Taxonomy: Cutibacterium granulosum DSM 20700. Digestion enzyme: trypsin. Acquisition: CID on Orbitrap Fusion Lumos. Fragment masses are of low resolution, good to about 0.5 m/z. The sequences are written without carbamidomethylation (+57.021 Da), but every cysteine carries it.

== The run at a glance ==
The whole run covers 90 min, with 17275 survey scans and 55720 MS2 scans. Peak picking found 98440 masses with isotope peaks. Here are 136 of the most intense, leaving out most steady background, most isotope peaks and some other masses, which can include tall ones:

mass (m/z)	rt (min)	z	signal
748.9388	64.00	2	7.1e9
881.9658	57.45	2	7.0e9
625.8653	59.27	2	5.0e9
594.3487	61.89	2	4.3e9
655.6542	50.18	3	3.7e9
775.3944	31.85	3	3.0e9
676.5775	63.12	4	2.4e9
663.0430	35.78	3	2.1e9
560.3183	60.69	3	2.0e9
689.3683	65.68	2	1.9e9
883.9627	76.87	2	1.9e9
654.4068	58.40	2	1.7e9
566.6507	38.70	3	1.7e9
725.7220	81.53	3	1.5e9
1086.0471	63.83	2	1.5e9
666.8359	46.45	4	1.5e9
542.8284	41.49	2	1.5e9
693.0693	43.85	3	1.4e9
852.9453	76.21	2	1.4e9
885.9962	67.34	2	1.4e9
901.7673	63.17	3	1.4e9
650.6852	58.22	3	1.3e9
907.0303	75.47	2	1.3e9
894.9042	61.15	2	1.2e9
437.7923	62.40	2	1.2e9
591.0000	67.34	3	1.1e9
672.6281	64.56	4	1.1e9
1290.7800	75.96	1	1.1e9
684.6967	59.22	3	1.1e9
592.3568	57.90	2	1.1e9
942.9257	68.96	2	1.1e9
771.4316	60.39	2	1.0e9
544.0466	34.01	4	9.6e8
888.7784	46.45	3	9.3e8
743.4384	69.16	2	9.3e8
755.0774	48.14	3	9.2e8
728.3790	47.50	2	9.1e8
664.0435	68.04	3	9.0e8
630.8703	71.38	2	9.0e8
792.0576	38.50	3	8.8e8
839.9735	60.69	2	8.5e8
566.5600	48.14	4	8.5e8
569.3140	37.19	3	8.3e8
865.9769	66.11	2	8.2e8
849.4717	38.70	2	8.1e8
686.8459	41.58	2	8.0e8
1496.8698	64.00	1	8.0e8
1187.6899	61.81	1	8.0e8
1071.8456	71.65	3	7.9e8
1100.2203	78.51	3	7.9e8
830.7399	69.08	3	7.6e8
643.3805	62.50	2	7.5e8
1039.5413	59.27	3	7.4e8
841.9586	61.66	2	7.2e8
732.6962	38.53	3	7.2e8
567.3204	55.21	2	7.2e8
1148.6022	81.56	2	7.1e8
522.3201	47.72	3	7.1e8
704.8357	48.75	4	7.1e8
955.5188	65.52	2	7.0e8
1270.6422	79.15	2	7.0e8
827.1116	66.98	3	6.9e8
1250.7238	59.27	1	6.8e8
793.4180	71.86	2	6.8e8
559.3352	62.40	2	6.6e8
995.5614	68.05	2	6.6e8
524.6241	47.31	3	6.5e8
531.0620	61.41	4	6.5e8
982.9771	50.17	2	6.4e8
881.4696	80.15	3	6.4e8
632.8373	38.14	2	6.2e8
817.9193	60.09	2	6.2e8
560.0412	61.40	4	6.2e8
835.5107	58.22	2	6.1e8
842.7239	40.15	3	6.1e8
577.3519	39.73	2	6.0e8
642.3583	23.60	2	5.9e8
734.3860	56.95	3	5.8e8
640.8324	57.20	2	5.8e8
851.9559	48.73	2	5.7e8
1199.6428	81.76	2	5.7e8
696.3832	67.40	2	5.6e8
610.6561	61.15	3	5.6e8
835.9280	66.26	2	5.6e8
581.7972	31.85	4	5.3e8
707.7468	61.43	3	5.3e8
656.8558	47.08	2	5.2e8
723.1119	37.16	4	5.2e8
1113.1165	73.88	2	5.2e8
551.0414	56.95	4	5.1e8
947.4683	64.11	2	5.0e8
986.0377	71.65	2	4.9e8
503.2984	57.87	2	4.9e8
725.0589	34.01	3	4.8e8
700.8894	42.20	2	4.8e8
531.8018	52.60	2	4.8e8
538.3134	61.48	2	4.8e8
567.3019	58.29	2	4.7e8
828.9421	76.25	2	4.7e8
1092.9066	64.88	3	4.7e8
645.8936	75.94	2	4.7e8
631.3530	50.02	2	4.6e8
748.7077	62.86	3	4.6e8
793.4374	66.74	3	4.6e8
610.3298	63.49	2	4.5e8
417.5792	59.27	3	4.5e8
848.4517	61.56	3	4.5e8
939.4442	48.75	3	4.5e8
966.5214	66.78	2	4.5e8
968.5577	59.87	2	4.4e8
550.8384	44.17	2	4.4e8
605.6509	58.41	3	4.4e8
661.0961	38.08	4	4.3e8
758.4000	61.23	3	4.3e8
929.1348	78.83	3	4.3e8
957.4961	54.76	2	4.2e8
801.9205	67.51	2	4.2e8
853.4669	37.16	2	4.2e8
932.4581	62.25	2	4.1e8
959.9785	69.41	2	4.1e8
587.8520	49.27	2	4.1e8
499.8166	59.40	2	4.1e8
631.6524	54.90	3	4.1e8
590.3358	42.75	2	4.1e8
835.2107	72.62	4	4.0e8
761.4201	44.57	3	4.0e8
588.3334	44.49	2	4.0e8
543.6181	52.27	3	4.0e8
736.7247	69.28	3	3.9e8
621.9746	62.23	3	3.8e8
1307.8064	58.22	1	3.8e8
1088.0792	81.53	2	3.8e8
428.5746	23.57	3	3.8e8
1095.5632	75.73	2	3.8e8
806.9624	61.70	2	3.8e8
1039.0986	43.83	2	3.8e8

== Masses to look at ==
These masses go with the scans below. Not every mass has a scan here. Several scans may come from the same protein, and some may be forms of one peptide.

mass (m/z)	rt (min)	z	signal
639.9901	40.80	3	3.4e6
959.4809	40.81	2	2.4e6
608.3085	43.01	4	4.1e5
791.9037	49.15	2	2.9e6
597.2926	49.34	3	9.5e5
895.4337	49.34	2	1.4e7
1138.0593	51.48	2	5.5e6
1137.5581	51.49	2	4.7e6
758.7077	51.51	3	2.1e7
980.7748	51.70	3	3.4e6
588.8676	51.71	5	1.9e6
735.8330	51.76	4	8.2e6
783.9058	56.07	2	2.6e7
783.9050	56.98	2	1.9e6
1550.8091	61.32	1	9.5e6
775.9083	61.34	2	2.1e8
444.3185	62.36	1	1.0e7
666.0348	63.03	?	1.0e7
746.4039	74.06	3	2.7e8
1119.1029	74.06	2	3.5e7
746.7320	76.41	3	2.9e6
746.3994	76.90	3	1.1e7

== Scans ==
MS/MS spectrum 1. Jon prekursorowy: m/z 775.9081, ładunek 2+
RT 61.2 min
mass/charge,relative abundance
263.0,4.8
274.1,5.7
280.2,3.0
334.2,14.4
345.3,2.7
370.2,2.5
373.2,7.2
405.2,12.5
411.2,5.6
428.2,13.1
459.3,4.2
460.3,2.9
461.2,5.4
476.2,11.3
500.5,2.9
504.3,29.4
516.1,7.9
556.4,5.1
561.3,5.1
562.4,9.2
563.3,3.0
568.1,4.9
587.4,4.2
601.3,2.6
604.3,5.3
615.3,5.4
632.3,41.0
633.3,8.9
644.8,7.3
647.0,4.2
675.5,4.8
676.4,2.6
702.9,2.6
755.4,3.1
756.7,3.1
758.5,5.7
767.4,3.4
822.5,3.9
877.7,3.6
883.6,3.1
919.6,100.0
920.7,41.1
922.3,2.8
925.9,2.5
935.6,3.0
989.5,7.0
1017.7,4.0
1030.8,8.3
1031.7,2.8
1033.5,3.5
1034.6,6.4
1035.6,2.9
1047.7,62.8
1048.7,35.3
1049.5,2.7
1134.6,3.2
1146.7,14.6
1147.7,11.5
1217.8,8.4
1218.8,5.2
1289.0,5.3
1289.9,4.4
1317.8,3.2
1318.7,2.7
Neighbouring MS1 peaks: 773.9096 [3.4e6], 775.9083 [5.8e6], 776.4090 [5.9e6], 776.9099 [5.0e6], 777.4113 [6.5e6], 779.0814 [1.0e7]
First choice: MMAAVQPFLSGAISK, 99%
Source protein: Vitamin B12-dependent ribonucleotide reductase (H641_01046, U1FF72)
Peak labels:
mz,ion
562.4,y6
675.5,y7
822.5,y8
919.6,y9
1047.7,y10
1146.7,y11
1217.8,y12
263.0,b2
334.2,b3
405.2,b4
504.3,b5
632.3,b6
989.5,b9
1317.8,b13
615.3,b6-NH3
476.2,a5
604.3,a6
563.3,y6 iso1
633.3,b6 iso1
676.4,y7 iso1
920.7,y9 iso1
1048.7,y10 iso1
1147.7,y11 iso1
1218.8,y12 iso1
1318.7,b13 iso1

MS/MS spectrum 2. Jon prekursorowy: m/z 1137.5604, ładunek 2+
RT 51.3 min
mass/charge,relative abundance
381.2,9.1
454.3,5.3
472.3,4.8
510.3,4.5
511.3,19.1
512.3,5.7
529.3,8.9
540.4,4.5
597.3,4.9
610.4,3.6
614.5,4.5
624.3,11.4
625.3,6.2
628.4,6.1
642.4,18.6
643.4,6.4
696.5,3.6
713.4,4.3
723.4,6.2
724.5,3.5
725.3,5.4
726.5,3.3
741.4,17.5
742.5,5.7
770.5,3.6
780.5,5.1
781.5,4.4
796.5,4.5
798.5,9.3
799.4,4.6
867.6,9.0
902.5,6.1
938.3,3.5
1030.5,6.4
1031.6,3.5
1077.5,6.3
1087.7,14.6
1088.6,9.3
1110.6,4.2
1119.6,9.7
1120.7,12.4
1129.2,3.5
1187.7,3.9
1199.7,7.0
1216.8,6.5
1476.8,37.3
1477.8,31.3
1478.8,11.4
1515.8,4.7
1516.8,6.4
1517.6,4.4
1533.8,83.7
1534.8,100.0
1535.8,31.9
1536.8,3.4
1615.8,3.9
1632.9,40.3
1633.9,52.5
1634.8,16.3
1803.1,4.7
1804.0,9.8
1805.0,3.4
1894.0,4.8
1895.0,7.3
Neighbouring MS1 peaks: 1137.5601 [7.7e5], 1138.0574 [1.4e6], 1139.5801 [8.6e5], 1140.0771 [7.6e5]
First choice: SAELAGIVGPYEGYAANTEPHK, 99%
Source protein: Vitamin B12-dependent ribonucleotide reductase (H641_01046, U1FF72)
Peak labels:
mz,ion
381.2,y3
510.3,y4
725.3,y6
796.5,y7
1030.5,y9
1087.7,y10
1476.8,y13
1533.8,y14
1632.9,y15
1803.1,y17
472.3,b5
529.3,b6
642.4,b7
741.4,b8
798.5,b9
1187.7,b12
1894.0,b19
1199.7,y11-NH3
1515.8,y14-H2O
1516.8,y14-NH3
1615.8,y15-NH3
454.3,b5-H2O
511.3,b6-H2O
624.3,b7-H2O
723.4,b8-H2O
780.5,b9-H2O
614.5,a7
770.5,a9
867.6,y8 or a10
512.3,b6-H2O iso1
625.3,b7-H2O iso1
643.4,b7 iso1
726.5,y6 iso1
742.5,b8 iso1
799.4,b9 iso1
1031.6,y9 iso1
1088.6,y10 iso1
1477.8,y13 iso1
1517.6,y14-NH3 iso1
1534.8,y14 iso1

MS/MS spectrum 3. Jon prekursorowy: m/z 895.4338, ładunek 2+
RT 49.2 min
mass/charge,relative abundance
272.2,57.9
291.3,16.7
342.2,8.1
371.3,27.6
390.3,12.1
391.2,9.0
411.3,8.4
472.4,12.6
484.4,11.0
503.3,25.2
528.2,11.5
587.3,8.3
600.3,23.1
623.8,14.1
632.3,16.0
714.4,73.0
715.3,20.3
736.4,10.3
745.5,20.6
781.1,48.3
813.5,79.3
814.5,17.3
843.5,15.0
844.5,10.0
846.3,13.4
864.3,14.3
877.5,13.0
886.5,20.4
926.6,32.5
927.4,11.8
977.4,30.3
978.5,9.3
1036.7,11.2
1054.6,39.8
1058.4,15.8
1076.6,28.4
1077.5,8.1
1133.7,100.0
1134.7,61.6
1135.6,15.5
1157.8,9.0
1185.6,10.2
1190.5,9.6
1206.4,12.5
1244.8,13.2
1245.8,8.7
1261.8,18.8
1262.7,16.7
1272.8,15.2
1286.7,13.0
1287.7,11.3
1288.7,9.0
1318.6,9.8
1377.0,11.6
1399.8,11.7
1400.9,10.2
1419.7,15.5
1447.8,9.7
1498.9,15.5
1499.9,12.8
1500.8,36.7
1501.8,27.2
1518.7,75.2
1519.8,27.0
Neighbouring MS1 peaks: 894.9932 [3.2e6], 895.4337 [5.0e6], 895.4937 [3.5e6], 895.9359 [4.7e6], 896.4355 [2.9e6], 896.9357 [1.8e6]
First choice: MVDGDSMQIVNQTVPR, 99%
Source protein: Vitamin B12-dependent ribonucleotide reductase (H641_01046, U1FF72)
Peak labels:
mz,ion
272.2,y2
371.3,y3
472.4,y4
600.3,y5
714.4,y6
813.5,y7
926.6,y8
1054.6,y9
1185.6,y10
1272.8,y11
736.4,b7
864.3,b8
977.4,b9
1076.6,b10
1190.5,b11
1318.6,b12
1419.7,b13
1518.7,b14
1036.7,y9-H2O
587.3,b6-H2O
846.3,b8-H2O
1058.4,b10-H2O
1500.8,b14-H2O
886.5,p-H2O^2
715.3,y6 iso1
814.5,y7 iso1
927.4,y8 iso1
978.5,b9 iso1
1077.5,b10 iso1
1501.8,b14-H2O iso1
1519.8,b14 iso1

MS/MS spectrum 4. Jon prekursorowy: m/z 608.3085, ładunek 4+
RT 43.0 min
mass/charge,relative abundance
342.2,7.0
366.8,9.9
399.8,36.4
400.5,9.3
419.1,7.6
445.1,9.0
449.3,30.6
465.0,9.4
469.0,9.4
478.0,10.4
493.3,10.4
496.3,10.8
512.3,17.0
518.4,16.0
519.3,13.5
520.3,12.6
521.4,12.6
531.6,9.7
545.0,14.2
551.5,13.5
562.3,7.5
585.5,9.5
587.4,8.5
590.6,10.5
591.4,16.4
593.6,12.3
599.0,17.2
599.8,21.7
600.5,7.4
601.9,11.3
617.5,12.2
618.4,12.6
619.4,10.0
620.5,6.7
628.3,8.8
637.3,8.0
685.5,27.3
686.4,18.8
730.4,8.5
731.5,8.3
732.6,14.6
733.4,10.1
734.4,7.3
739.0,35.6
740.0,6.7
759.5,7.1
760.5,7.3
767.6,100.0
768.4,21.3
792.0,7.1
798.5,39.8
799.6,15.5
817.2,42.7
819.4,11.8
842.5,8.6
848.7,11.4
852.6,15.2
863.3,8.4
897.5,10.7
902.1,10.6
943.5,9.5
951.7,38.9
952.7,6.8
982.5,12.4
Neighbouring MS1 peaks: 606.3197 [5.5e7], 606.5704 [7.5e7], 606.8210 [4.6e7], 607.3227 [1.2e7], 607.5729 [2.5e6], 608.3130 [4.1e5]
Relative to scan 2, this peptide measures about 156.10 Da heavier. Shifted by that mass: scan 2's b5 to 628.3 (b6 here), b6 to 685.5 (b7 here), b7 to 798.5 (b8 here), b8 to 897.5 (b9 here).
First choice: RSAELAGIVGPYEGYAANTEPHK, 60%
Source protein: Vitamin B12-dependent ribonucleotide reductase (H641_01046, U1FF72), if the peptide is right
Peak labels:
mz,ion
739.0,y13^2
767.6,y14^2
817.2,y15^2
628.3,b6
685.5,b7
798.5,b8
399.8,b8^2
897.5,b9
449.3,b9^2
478.0,b10^2
493.3,y4-NH3 or y13^3
799.6,b8 iso1

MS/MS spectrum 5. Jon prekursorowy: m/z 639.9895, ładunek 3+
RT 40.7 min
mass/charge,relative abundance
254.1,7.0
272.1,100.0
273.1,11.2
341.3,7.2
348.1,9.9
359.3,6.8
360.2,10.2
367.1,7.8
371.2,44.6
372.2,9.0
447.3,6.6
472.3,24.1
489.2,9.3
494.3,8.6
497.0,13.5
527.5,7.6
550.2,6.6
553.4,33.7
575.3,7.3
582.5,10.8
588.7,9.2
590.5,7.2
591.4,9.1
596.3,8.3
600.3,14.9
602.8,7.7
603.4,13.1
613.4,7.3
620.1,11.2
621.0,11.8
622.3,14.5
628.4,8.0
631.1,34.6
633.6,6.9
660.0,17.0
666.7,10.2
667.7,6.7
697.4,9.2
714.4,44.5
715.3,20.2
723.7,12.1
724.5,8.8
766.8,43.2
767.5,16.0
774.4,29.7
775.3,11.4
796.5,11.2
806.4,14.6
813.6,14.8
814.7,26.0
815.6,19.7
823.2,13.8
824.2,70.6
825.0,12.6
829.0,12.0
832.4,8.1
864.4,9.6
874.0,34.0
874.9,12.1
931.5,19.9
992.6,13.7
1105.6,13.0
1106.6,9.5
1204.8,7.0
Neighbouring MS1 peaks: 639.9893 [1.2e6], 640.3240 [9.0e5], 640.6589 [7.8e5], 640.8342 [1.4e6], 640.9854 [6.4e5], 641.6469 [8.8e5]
Against scan 3, this peptide measures about 128.09 Da heavier. The peaks in common include scan 3's y2, y3, y4, y5, y6 and y7. Moved by the same mass: that scan's b7 to 864.4 (b8 here), b8 to 992.6 (b9 here), b9 to 1105.6 (b10 here), b10 to 1204.8 (b11 here).
First choice: KMVDGDSMQIVNQTVPR, 99%
Source protein: Vitamin B12-dependent ribonucleotide reductase (H641_01046, U1FF72)
Peak labels:
mz,ion
272.1,y2
371.2,y3
472.3,y4
600.3,y5
714.4,y6
813.6,y7
359.3,b3
367.1,b7^2
864.4,b8
992.6,b9
497.0,b9^2
1105.6,b10
553.4,b10^2
1204.8,b11
602.8,b11^2
660.0,b12^2
723.7,b13^2
774.4,b14^2
824.2,b15^2
254.1,y2-H2O
697.4,y6-NH3
796.5,y7-NH3
341.3,b3-H2O
372.2,y3 iso1
715.3,y6 iso1
1106.6,b10 iso1

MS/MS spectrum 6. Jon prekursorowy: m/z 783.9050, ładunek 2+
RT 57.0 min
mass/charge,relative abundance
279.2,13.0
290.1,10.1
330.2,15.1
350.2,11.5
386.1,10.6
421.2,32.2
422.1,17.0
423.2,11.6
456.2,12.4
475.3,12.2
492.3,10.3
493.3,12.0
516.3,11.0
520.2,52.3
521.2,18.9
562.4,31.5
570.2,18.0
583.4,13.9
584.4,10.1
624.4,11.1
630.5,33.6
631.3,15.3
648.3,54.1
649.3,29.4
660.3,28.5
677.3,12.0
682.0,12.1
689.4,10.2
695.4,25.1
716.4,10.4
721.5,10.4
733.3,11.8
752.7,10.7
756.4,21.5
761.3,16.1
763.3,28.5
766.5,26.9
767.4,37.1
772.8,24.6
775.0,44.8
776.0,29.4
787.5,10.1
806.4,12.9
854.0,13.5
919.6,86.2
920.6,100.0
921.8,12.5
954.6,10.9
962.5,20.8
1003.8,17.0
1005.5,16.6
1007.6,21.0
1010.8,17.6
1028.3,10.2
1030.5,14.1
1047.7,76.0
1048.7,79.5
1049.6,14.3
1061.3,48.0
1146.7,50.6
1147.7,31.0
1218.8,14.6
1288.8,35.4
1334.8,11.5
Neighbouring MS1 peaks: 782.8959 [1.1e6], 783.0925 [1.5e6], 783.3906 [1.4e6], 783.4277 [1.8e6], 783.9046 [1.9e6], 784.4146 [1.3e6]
Relative to scan 1, the neutral mass is about 15.99 Da heavier. The peaks in common include scan 1's y6, y9, y10 and y11. Shifted by that mass: scan 1's b2 to 279.2, b3 to 350.2, b4 to 421.2, b5 to 520.2, b6 to 648.3.
First choice: MM[Oxidation]AAVQPFLSGAISK, 50% / M[Oxidation]MAAVQPFLSGAISK, 45%
Source protein: Vitamin B12-dependent ribonucleotide reductase (H641_01046, U1FF72)
Peak labels (first sequence):
mz,ion
475.3,y5
562.4,y6
919.6,y9
1047.7,y10
1146.7,y11
1288.8,y13
279.2,b2
350.2,b3
421.2,b4
520.2,b5
648.3,b6
1005.5,b9
492.3,a5
775.0,p-H2O^2
521.2,b5 iso1
649.3,b6 iso1
1147.7,y11 iso1

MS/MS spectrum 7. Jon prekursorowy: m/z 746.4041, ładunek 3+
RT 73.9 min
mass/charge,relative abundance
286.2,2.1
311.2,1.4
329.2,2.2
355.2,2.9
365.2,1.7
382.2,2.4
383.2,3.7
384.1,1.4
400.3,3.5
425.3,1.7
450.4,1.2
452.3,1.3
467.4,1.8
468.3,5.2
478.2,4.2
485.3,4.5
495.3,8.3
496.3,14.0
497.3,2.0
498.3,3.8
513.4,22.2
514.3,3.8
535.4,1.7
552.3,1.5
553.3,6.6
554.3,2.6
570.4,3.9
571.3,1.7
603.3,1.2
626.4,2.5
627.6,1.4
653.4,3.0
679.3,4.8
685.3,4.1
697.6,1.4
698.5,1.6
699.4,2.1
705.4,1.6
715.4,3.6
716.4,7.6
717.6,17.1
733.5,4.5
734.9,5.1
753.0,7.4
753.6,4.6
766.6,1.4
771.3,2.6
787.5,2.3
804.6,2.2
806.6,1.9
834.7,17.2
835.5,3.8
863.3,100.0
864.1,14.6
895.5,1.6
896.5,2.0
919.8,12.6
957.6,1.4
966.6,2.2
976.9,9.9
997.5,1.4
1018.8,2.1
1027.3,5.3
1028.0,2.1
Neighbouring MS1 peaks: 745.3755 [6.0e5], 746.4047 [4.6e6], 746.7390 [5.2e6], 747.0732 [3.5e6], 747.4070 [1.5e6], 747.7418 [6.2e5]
First choice: ALTNLGYAPEQIAEIVEHIR, 99%
Source protein: Vitamin B12-dependent ribonucleotide reductase (H641_01046, U1FF72)
Peak labels:
mz,ion
653.4,y5
717.6,y12^2
753.0,y13^2
834.7,y14^2
863.3,y15^2
919.8,y16^2
976.9,y17^2
1027.3,y18^2
286.2,b3
400.3,b4
513.4,b5
570.4,b6
733.5,b7
804.6,b8
382.2,b4-H2O
383.2,b4-NH3
495.3,b5-H2O
496.3,b5-NH3
553.3,b6-NH3
715.4,b7-H2O
716.4,b7-NH3
384.1,b4-NH3 iso1
497.3,b5-NH3 iso1
514.3,b5 iso1
571.3,b6 iso1

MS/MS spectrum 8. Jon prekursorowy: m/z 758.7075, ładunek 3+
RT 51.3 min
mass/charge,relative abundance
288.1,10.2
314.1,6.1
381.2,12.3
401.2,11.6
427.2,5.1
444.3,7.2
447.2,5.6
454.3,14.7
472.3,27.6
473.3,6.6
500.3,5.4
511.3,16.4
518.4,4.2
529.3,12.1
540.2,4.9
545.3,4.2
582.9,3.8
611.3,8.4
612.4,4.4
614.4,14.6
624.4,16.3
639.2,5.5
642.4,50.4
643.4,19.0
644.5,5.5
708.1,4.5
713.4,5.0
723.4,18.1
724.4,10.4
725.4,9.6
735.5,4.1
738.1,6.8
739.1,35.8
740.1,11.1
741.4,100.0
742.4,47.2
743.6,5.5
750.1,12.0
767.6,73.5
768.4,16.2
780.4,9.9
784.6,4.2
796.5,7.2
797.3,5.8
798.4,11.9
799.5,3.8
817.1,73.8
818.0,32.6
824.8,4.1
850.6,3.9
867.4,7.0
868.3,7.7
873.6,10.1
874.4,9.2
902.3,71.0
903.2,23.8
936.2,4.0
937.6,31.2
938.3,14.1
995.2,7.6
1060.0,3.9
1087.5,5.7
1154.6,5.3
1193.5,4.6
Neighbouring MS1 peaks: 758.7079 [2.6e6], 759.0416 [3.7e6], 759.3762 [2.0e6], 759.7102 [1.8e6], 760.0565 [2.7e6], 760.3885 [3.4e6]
Same neutral mass as scan 2, at another charge and at about the same time. Shared peaks include that scan's b6, b7, b8, b9, y3, y6, y7 and y10.
First choice: SAELAGIVGPYEGYAANTEPHK, 99%
Source protein: Vitamin B12-dependent ribonucleotide reductase (H641_01046, U1FF72)
Peak labels:
mz,ion
381.2,y3
611.3,y5
725.4,y6
796.5,y7
867.4,y8
1087.5,y10
739.1,y13^2
767.6,y14^2
817.1,y15^2
873.6,y16^2
902.3,y17^2
937.6,y18^2
288.1,b3
401.2,b4
472.3,b5
529.3,b6
642.4,b7
741.4,b8
798.4,b9
454.3,b5-H2O
511.3,b6-H2O
624.4,b7-H2O
723.4,b8-H2O
780.4,b9-H2O
444.3,a5
713.4,a8
473.3,b5 iso1
612.4,y5 iso1
643.4,b7 iso1
724.4,b8-H2O iso1
742.4,b8 iso1
799.5,b9 iso1

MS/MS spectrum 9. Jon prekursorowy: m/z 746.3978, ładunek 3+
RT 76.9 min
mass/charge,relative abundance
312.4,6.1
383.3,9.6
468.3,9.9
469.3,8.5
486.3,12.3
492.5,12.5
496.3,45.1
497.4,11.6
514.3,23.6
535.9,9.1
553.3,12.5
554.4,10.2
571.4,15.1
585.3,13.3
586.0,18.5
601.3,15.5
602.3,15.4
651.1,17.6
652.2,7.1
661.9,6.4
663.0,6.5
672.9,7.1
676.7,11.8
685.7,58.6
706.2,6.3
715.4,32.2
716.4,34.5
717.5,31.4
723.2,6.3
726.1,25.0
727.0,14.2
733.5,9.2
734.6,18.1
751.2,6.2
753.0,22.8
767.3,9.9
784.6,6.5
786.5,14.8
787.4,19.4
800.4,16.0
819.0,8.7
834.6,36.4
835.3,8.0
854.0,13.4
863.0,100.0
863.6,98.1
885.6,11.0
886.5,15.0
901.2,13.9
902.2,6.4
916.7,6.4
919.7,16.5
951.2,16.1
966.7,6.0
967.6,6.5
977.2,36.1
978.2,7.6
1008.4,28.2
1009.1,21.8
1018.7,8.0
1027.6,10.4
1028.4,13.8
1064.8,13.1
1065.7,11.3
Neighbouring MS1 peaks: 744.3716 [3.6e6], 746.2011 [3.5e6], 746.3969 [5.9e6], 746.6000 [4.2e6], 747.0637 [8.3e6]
The same precursor as scan 7, but 3 min later. Recurring here: that scan's b7, y13^2, y14^2, y15^2 and y16^2.
First choice: ALTNLGYAPEQIAEIVEHIR, 90%
Source protein: Vitamin B12-dependent ribonucleotide reductase (H641_01046, U1FF72)
Peak labels:
mz,ion
753.0,y13^2
834.6,y14^2
863.0,y15^2
919.7,y16^2
733.5,b7
553.3,b6-NH3
715.4,b7-H2O
716.4,b7-NH3
786.5,b8-H2O
787.4,b8-NH3
663.0,b13-H2O^2
496.3,b5-NH3 or y13-H2O^3

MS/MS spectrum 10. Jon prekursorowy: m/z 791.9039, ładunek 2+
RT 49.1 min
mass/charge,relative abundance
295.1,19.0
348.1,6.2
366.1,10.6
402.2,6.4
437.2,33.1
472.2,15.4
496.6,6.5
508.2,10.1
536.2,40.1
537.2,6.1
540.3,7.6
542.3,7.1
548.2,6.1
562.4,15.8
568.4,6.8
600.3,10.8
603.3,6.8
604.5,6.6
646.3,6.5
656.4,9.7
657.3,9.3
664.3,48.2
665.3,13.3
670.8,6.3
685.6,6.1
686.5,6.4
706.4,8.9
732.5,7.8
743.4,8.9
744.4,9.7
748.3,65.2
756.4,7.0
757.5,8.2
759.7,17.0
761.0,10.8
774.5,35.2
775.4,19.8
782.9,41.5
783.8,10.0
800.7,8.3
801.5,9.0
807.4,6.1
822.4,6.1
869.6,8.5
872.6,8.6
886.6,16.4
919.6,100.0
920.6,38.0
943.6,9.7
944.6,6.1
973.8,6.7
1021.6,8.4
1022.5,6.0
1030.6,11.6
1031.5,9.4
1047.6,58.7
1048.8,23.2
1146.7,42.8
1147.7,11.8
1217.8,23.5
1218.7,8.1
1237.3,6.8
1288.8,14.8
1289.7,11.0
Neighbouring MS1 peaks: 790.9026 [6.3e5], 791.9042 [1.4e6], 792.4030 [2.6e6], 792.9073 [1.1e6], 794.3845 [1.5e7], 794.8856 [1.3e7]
Compared with scan 1, this peptide measures about 31.99 Da heavier. The peaks in common include scan 1's y6, y8, y9, y10, y11 and y12. Shifted by that mass: scan 1's b2 to 295.1, b3 to 366.1, b4 to 437.2, b5 to 536.2, b6 to 664.3.
First choice: M[Oxidation]M[Oxidation]AAVQPFLSGAISK, 99%
Source protein: Vitamin B12-dependent ribonucleotide reductase (H641_01046, U1FF72)
Peak labels:
mz,ion
562.4,y6
822.4,y8
919.6,y9
1047.6,y10
1146.7,y11
1217.8,y12
1288.8,y13
295.1,b2
366.1,b3
437.2,b4
536.2,b5
664.3,b6
1021.6,b9
1030.6,y10-NH3
348.1,b3-H2O
646.3,b6-H2O
743.4,b7-H2O
744.4,b7-NH3
508.2,a5
782.9,p-H2O^2
537.2,b5 iso1
665.3,b6 iso1
920.6,y9 iso1
1022.5,b9 iso1
1031.5,y10-NH3 iso1
1048.8,y10 iso1
1147.7,y11 iso1
1218.7,y12 iso1
1289.7,y13 iso1

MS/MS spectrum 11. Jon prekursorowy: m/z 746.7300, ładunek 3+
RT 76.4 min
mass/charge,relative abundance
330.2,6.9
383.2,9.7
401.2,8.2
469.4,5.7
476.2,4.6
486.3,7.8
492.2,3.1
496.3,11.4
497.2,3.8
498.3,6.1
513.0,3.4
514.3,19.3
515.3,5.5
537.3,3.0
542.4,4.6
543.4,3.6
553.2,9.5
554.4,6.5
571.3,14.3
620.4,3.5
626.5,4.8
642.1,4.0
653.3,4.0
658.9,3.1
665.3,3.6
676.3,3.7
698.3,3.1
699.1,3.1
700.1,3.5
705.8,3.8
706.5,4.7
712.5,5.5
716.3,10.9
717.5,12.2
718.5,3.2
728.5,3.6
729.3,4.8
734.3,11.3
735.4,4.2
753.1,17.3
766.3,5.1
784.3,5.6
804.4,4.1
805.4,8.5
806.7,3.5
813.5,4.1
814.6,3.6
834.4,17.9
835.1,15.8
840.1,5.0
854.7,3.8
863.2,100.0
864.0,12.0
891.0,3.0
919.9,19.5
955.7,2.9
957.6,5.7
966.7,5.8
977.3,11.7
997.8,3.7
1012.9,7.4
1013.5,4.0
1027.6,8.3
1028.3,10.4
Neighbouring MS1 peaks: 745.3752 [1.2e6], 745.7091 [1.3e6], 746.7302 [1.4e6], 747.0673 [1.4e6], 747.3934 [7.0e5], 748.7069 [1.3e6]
Against scan 7, the neutral mass is about 0.98 Da heavier. Shared peaks include scan 7's y5, y12^2, y13^2, y14^2, y15^2, y16^2, y17^2 and y18^2.
First choice: ALTN[Deamidated]LGYAPEQIAEIVEHIR, 95%
Source protein: Vitamin B12-dependent ribonucleotide reductase (H641_01046, U1FF72)
Peak labels:
mz,ion
653.3,y5
717.5,y12^2
753.1,y13^2
834.4,y14^2
863.2,y15^2
919.9,y16^2
977.3,y17^2
1027.6,y18^2
401.2,b4
514.3,b5
571.3,b6
734.3,b7
805.4,b8
537.3,y4-NH3
383.2,b4-H2O
496.3,b5-H2O
553.2,b6-H2O
716.3,b7-H2O
1013.5,b10-H2O
515.3,b5 iso1
735.4,b7 iso1

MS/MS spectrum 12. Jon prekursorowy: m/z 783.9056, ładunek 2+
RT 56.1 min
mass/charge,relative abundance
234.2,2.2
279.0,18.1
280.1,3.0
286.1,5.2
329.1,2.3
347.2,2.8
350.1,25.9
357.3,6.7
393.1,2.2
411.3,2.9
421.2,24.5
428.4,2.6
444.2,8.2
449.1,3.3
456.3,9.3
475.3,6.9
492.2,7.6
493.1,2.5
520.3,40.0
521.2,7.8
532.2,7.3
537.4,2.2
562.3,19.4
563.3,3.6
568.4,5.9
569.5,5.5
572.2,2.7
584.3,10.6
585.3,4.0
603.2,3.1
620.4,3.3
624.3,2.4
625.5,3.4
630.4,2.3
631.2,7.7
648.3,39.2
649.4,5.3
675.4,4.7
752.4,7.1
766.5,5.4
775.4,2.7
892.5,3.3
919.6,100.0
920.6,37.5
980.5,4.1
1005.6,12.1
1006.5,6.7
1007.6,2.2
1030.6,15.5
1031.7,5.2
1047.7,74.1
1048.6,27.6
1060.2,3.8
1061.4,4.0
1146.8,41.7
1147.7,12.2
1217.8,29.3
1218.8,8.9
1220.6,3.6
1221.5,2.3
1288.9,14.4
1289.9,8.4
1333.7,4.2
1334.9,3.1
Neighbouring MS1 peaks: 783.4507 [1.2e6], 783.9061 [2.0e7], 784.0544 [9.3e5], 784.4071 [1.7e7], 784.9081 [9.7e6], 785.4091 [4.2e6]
Compared with scan 10, this peptide measures about 16.00 Da lighter. Shared peaks include that scan's y6, y9, y10, y11, y12 and y13. Moved by the same mass: that scan's b2 to 279.0, b3 to 350.1, b4 to 421.2, b5 to 520.3, b6 to 648.3.
First choice: M[Oxidation]MAAVQPFLSGAISK, 75% / MM[Oxidation]AAVQPFLSGAISK, 25%
Source protein: Vitamin B12-dependent ribonucleotide reductase (H641_01046, U1FF72)
Peak labels (first sequence):
mz,ion
234.2,y2
347.2,y3
475.3,y5
562.3,y6
675.4,y7
919.6,y9
1047.7,y10
1146.8,y11
1217.8,y12
1288.9,y13
279.0,b2
350.1,b3
421.2,b4
520.3,b5
648.3,b6
892.5,b8
1005.6,b9
1220.6,b12
1333.7,b13
1030.6,y10-NH3
630.4,b6-H2O
631.2,b6-NH3
492.2,a5
620.4,a6
521.2,b5 iso1
563.3,y6 iso1
649.4,b6 iso1
920.6,y9 iso1
1006.5,b9 iso1
1031.7,y10-NH3 iso1
1048.6,y10 iso1
1147.7,y11 iso1
1218.8,y12 iso1
1221.5,b12 iso1
1289.9,y13 iso1
1334.9,b13 iso1

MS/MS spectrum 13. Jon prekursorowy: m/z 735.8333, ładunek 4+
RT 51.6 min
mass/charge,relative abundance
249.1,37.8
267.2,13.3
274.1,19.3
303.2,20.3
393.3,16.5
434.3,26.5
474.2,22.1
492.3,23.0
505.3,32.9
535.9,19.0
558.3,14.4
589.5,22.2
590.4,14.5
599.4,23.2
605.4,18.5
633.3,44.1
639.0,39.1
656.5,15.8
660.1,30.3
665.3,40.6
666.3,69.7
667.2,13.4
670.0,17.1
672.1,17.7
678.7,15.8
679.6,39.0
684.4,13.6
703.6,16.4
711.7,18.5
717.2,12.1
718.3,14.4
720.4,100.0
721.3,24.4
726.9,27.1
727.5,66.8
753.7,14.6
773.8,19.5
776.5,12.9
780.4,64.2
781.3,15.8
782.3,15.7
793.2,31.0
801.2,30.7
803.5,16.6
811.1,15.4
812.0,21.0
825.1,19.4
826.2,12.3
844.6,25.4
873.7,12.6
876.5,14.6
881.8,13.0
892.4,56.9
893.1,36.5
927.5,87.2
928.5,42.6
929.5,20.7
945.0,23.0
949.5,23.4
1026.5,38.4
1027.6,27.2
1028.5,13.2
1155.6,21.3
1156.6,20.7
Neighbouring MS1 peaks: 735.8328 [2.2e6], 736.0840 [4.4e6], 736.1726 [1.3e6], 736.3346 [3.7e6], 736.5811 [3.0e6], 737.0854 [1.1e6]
First choice: EHGSVIDAPHLAEEHYEVFDCAMGAR, 99%
Source protein: Vitamin B12-dependent ribonucleotide reductase (H641_01046, U1FF72)
Peak labels:
mz,ion
303.2,y3
434.3,y4
505.3,y5
665.3,y6
780.4,y7
927.5,y8
1026.5,y9
1155.6,y10
660.1,y11^2
793.2,y13^2
893.1,y15^2
711.7,y18^3
267.2,b2
812.0,b15^2
639.0,b17^3
249.1,b2-H2O
393.3,b4-H2O
492.3,b5-H2O
605.4,b6-H2O
720.4,b7-H2O
670.0,b13-H2O^2
721.3,b7-H2O iso1
781.3,y7 iso1
928.5,y8 iso1
1027.6,y9 iso1

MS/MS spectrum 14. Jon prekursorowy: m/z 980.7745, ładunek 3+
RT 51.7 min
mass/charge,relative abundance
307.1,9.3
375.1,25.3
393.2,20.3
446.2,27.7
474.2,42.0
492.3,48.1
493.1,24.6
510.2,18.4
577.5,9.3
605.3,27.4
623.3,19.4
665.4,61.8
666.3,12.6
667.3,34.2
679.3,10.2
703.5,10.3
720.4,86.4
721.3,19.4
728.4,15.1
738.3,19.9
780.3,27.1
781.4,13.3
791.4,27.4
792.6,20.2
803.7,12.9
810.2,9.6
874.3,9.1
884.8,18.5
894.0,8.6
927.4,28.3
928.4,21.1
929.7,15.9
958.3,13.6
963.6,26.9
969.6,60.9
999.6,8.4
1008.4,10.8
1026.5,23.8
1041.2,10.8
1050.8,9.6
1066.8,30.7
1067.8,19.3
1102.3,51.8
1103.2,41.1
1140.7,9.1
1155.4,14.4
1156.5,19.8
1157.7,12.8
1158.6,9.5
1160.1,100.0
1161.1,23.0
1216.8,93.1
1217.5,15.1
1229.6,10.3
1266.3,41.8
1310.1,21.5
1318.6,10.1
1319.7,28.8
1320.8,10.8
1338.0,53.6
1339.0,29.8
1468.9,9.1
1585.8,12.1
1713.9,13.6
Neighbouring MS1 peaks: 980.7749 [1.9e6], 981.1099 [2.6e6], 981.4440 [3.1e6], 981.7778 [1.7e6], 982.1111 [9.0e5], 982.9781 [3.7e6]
Same neutral mass as scan 13, in a different charge state and at about the same time. Shared peaks include scan 13's y6, y7, y8, y9 and y10.
First choice: EHGSVIDAPHLAEEHYEVFDCAMGAR, 99%
Source protein: Vitamin B12-dependent ribonucleotide reductase (H641_01046, U1FF72)
Peak labels:
mz,ion
665.4,y6
780.3,y7
927.4,y8
1026.5,y9
1155.4,y10
1318.6,y11
728.4,y12^2
1713.9,y14
1066.8,y18^2
1102.3,y19^2
1338.0,y24^2
510.2,b5
623.3,b6
738.3,b7
1156.5,b11
958.3,b17^2
1319.7,b23^2
1008.4,y9-H2O
393.2,b4-H2O
492.3,b5-H2O
605.3,b6-H2O
720.4,b7-H2O
791.4,b8-H2O
666.3,y6 iso1
721.3,b7-H2O iso1
781.4,y7 iso1
928.4,y8 iso1

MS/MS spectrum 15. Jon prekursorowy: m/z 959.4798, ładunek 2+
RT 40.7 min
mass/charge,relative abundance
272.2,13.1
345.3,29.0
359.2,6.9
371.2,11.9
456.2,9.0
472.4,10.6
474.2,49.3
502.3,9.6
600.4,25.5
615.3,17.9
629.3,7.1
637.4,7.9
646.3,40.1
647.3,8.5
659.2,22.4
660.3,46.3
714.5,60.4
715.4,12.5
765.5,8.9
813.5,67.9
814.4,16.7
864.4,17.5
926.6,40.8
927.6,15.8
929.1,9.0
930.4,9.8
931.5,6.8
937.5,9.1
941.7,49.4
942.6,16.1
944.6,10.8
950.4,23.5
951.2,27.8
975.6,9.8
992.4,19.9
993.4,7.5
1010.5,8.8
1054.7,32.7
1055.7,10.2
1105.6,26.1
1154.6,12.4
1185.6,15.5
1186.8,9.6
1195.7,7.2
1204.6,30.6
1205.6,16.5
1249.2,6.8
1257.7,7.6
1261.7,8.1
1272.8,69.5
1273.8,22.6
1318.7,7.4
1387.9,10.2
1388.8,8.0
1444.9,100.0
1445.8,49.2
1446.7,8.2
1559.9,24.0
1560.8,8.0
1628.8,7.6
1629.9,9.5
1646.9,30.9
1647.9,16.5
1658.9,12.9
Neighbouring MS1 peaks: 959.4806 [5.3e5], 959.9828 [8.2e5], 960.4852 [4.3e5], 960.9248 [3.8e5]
The same neutral mass as scan 5, at another charge and at about the same time. Recurring here: scan 5's b11, b12^2, y2, y3, y4, y5, y6 and y7.
First choice: KMVDGDSMQIVNQTVPR, 99%
Source protein: Vitamin B12-dependent ribonucleotide reductase (H641_01046, U1FF72)
Peak labels:
mz,ion
272.2,y2
371.2,y3
472.4,y4
600.4,y5
714.5,y6
813.5,y7
926.6,y8
1054.7,y9
1185.6,y10
1272.8,y11
1387.9,y12
1444.9,y13
1559.9,y14
1658.9,y15
359.2,b3
474.2,b4
646.3,b6
864.4,b8
992.4,b9
1105.6,b10
1204.6,b11
1318.7,b12
660.3,b12^2
1646.9,b15
456.2,b4-H2O
629.3,b6-NH3
975.6,b9-NH3
1628.8,b15-H2O
1629.9,b15-NH3
950.4,p-H2O^2
647.3,b6 iso1
814.4,y7 iso1
927.6,y8 iso1
993.4,b9 iso1
1055.7,y9 iso1
1186.8,y10 iso1
1205.6,b11 iso1
1273.8,y11 iso1
1388.8,y12 iso1
1445.8,y13 iso1
1560.8,y14 iso1
1647.9,b15 iso1

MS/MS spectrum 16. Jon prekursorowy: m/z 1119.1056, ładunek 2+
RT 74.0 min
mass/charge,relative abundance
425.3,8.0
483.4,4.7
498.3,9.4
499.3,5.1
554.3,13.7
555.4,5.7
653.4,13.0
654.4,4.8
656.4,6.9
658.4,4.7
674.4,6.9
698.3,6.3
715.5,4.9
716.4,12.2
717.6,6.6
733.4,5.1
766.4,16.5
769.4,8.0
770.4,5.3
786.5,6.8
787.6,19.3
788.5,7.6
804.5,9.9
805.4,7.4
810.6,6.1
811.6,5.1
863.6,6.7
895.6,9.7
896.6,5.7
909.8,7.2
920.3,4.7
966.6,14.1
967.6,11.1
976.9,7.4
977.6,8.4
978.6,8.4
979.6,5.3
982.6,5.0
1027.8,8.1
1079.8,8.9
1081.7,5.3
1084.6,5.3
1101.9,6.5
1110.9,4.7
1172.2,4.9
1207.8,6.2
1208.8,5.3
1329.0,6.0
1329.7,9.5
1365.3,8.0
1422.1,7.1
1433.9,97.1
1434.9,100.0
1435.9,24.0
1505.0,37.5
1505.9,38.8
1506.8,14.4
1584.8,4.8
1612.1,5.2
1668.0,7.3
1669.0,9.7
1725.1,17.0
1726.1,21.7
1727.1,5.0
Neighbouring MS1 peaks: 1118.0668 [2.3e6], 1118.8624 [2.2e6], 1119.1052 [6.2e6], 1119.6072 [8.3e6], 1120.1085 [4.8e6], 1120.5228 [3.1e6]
The same neutral mass as scan 7, at another charge and at about the same time. Recurring here: that scan's b7, b8 and y5.
First choice: ALTNLGYAPEQIAEIVEHIR, 99%
Source protein: Vitamin B12-dependent ribonucleotide reductase (H641_01046, U1FF72)
Peak labels:
mz,ion
425.3,y3
554.3,y4
653.4,y5
766.4,y6
895.6,y7
966.6,y8
1079.8,y9
1207.8,y10
1433.9,y12
1505.0,y13
1668.0,y14
1725.1,y15
733.4,b7
804.5,b8
715.5,b7-H2O
716.4,b7-NH3
786.5,b8-H2O
787.6,b8-NH3
555.4,y4 iso1
654.4,y5 iso1
788.5,b8-NH3 iso1
896.6,y7 iso1
967.6,y8 iso1
1208.8,y10 iso1
1434.9,y12 iso1
1505.9,y13 iso1
1726.1,y15 iso1

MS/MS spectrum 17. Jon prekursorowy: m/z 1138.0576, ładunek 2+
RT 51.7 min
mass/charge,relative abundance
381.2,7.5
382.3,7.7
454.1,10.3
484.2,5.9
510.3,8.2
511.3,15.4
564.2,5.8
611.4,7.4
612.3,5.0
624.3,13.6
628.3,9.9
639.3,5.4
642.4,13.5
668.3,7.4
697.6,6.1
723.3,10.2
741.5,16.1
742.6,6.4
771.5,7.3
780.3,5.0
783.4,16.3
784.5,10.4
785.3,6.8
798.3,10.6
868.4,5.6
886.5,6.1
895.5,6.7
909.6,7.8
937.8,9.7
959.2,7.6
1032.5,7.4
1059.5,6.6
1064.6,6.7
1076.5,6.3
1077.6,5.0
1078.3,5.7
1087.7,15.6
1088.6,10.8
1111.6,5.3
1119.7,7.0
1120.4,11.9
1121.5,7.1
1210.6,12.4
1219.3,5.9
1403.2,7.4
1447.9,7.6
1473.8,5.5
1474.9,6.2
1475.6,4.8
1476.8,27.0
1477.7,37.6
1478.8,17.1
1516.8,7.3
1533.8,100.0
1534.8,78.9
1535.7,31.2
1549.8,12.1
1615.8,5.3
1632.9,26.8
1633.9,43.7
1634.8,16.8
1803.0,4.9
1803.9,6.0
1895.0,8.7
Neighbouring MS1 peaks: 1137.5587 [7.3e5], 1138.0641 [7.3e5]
Relative to scan 2, this peptide measures about 0.99 Da heavier. The peaks in common include scan 2's b7, b8, b9, y3 and y4.
First choice: SAELAGIVGPYEGYAAN[Deamidated]TEPHK, 60% / SAELAGIVGPYEGYAANTEPHK at M+1, 25%
Source protein: Vitamin B12-dependent ribonucleotide reductase (H641_01046, U1FF72)
Peak labels (first sequence):
mz,ion
381.2,y3
510.3,y4
611.4,y5
868.4,y8
1088.6,y10
1477.7,y13
1534.8,y14
1633.9,y15
1803.9,y17
937.8,y18^2
642.4,b7
741.5,b8
798.3,b9
895.5,b10
1478.8,b15
1549.8,b16
1895.0,b19
1516.8,y14-H2O
1615.8,y15-H2O
511.3,b6-H2O
624.3,b7-H2O
723.3,b8-H2O
742.6,b8 iso1
1535.7,y14 iso1
1634.8,y15 iso1

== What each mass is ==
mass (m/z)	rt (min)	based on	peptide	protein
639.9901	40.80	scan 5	KMVDGDSMQIVNQTVPR	Vitamin B12-dependent ribonucleotide reductase (U1FF72)
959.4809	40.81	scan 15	KMVDGDSMQIVNQTVPR	Vitamin B12-dependent ribonucleotide reductase (U1FF72)
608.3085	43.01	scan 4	RSAELAGIVGPYEGYAANTEPHK (uncertain)	Vitamin B12-dependent ribonucleotide reductase (U1FF72), if the peptide is right
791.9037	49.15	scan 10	M[Oxidation]M[Oxidation]AAVQPFLSGAISK	Vitamin B12-dependent ribonucleotide reductase (U1FF72)
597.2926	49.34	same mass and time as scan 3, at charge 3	MVDGDSMQIVNQTVPR	Vitamin B12-dependent ribonucleotide reductase (U1FF72)
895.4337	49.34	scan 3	MVDGDSMQIVNQTVPR	Vitamin B12-dependent ribonucleotide reductase (U1FF72)
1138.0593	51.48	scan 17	SAELAGIVGPYEGYAAN[Deamidated]TEPHK (uncertain)	Vitamin B12-dependent ribonucleotide reductase (U1FF72)
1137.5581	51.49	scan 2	SAELAGIVGPYEGYAANTEPHK	Vitamin B12-dependent ribonucleotide reductase (U1FF72)
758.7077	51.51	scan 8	SAELAGIVGPYEGYAANTEPHK	Vitamin B12-dependent ribonucleotide reductase (U1FF72)
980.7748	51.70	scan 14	EHGSVIDAPHLAEEHYEVFDCAMGAR	Vitamin B12-dependent ribonucleotide reductase (U1FF72)
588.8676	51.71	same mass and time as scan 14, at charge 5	EHGSVIDAPHLAEEHYEVFDCAMGAR	Vitamin B12-dependent ribonucleotide reductase (U1FF72)
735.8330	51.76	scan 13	EHGSVIDAPHLAEEHYEVFDCAMGAR	Vitamin B12-dependent ribonucleotide reductase (U1FF72)
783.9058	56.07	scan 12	M[Oxidation]MAAVQPFLSGAISK (site uncertain)	Vitamin B12-dependent ribonucleotide reductase (U1FF72)
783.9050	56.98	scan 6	MM[Oxidation]AAVQPFLSGAISK (site uncertain)	Vitamin B12-dependent ribonucleotide reductase (U1FF72)
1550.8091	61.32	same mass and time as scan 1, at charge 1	MMAAVQPFLSGAISK	Vitamin B12-dependent ribonucleotide reductase (U1FF72)
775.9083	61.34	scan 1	MMAAVQPFLSGAISK	Vitamin B12-dependent ribonucleotide reductase (U1FF72)
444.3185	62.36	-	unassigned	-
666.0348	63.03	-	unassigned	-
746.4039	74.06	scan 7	ALTNLGYAPEQIAEIVEHIR	Vitamin B12-dependent ribonucleotide reductase (U1FF72)
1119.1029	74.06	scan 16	ALTNLGYAPEQIAEIVEHIR	Vitamin B12-dependent ribonucleotide reductase (U1FF72)
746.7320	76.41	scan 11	ALTN[Deamidated]LGYAPEQIAEIVEHIR	Vitamin B12-dependent ribonucleotide reductase (U1FF72)
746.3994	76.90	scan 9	ALTNLGYAPEQIAEIVEHIR	Vitamin B12-dependent ribonucleotide reductase (U1FF72)

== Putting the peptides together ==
- Scans 1, 2, 3, 5, 6, 7, 8, 9, 10, 11, 12, 13, 14, 15, 16 and 17: 6 peptides of Vitamin B12-dependent ribonucleotide reductase (H641_01046, U1FF72). These scans cover residues 470-491, 570-632 and 642-656 of its 950 residues. Scan 4 may belong here too.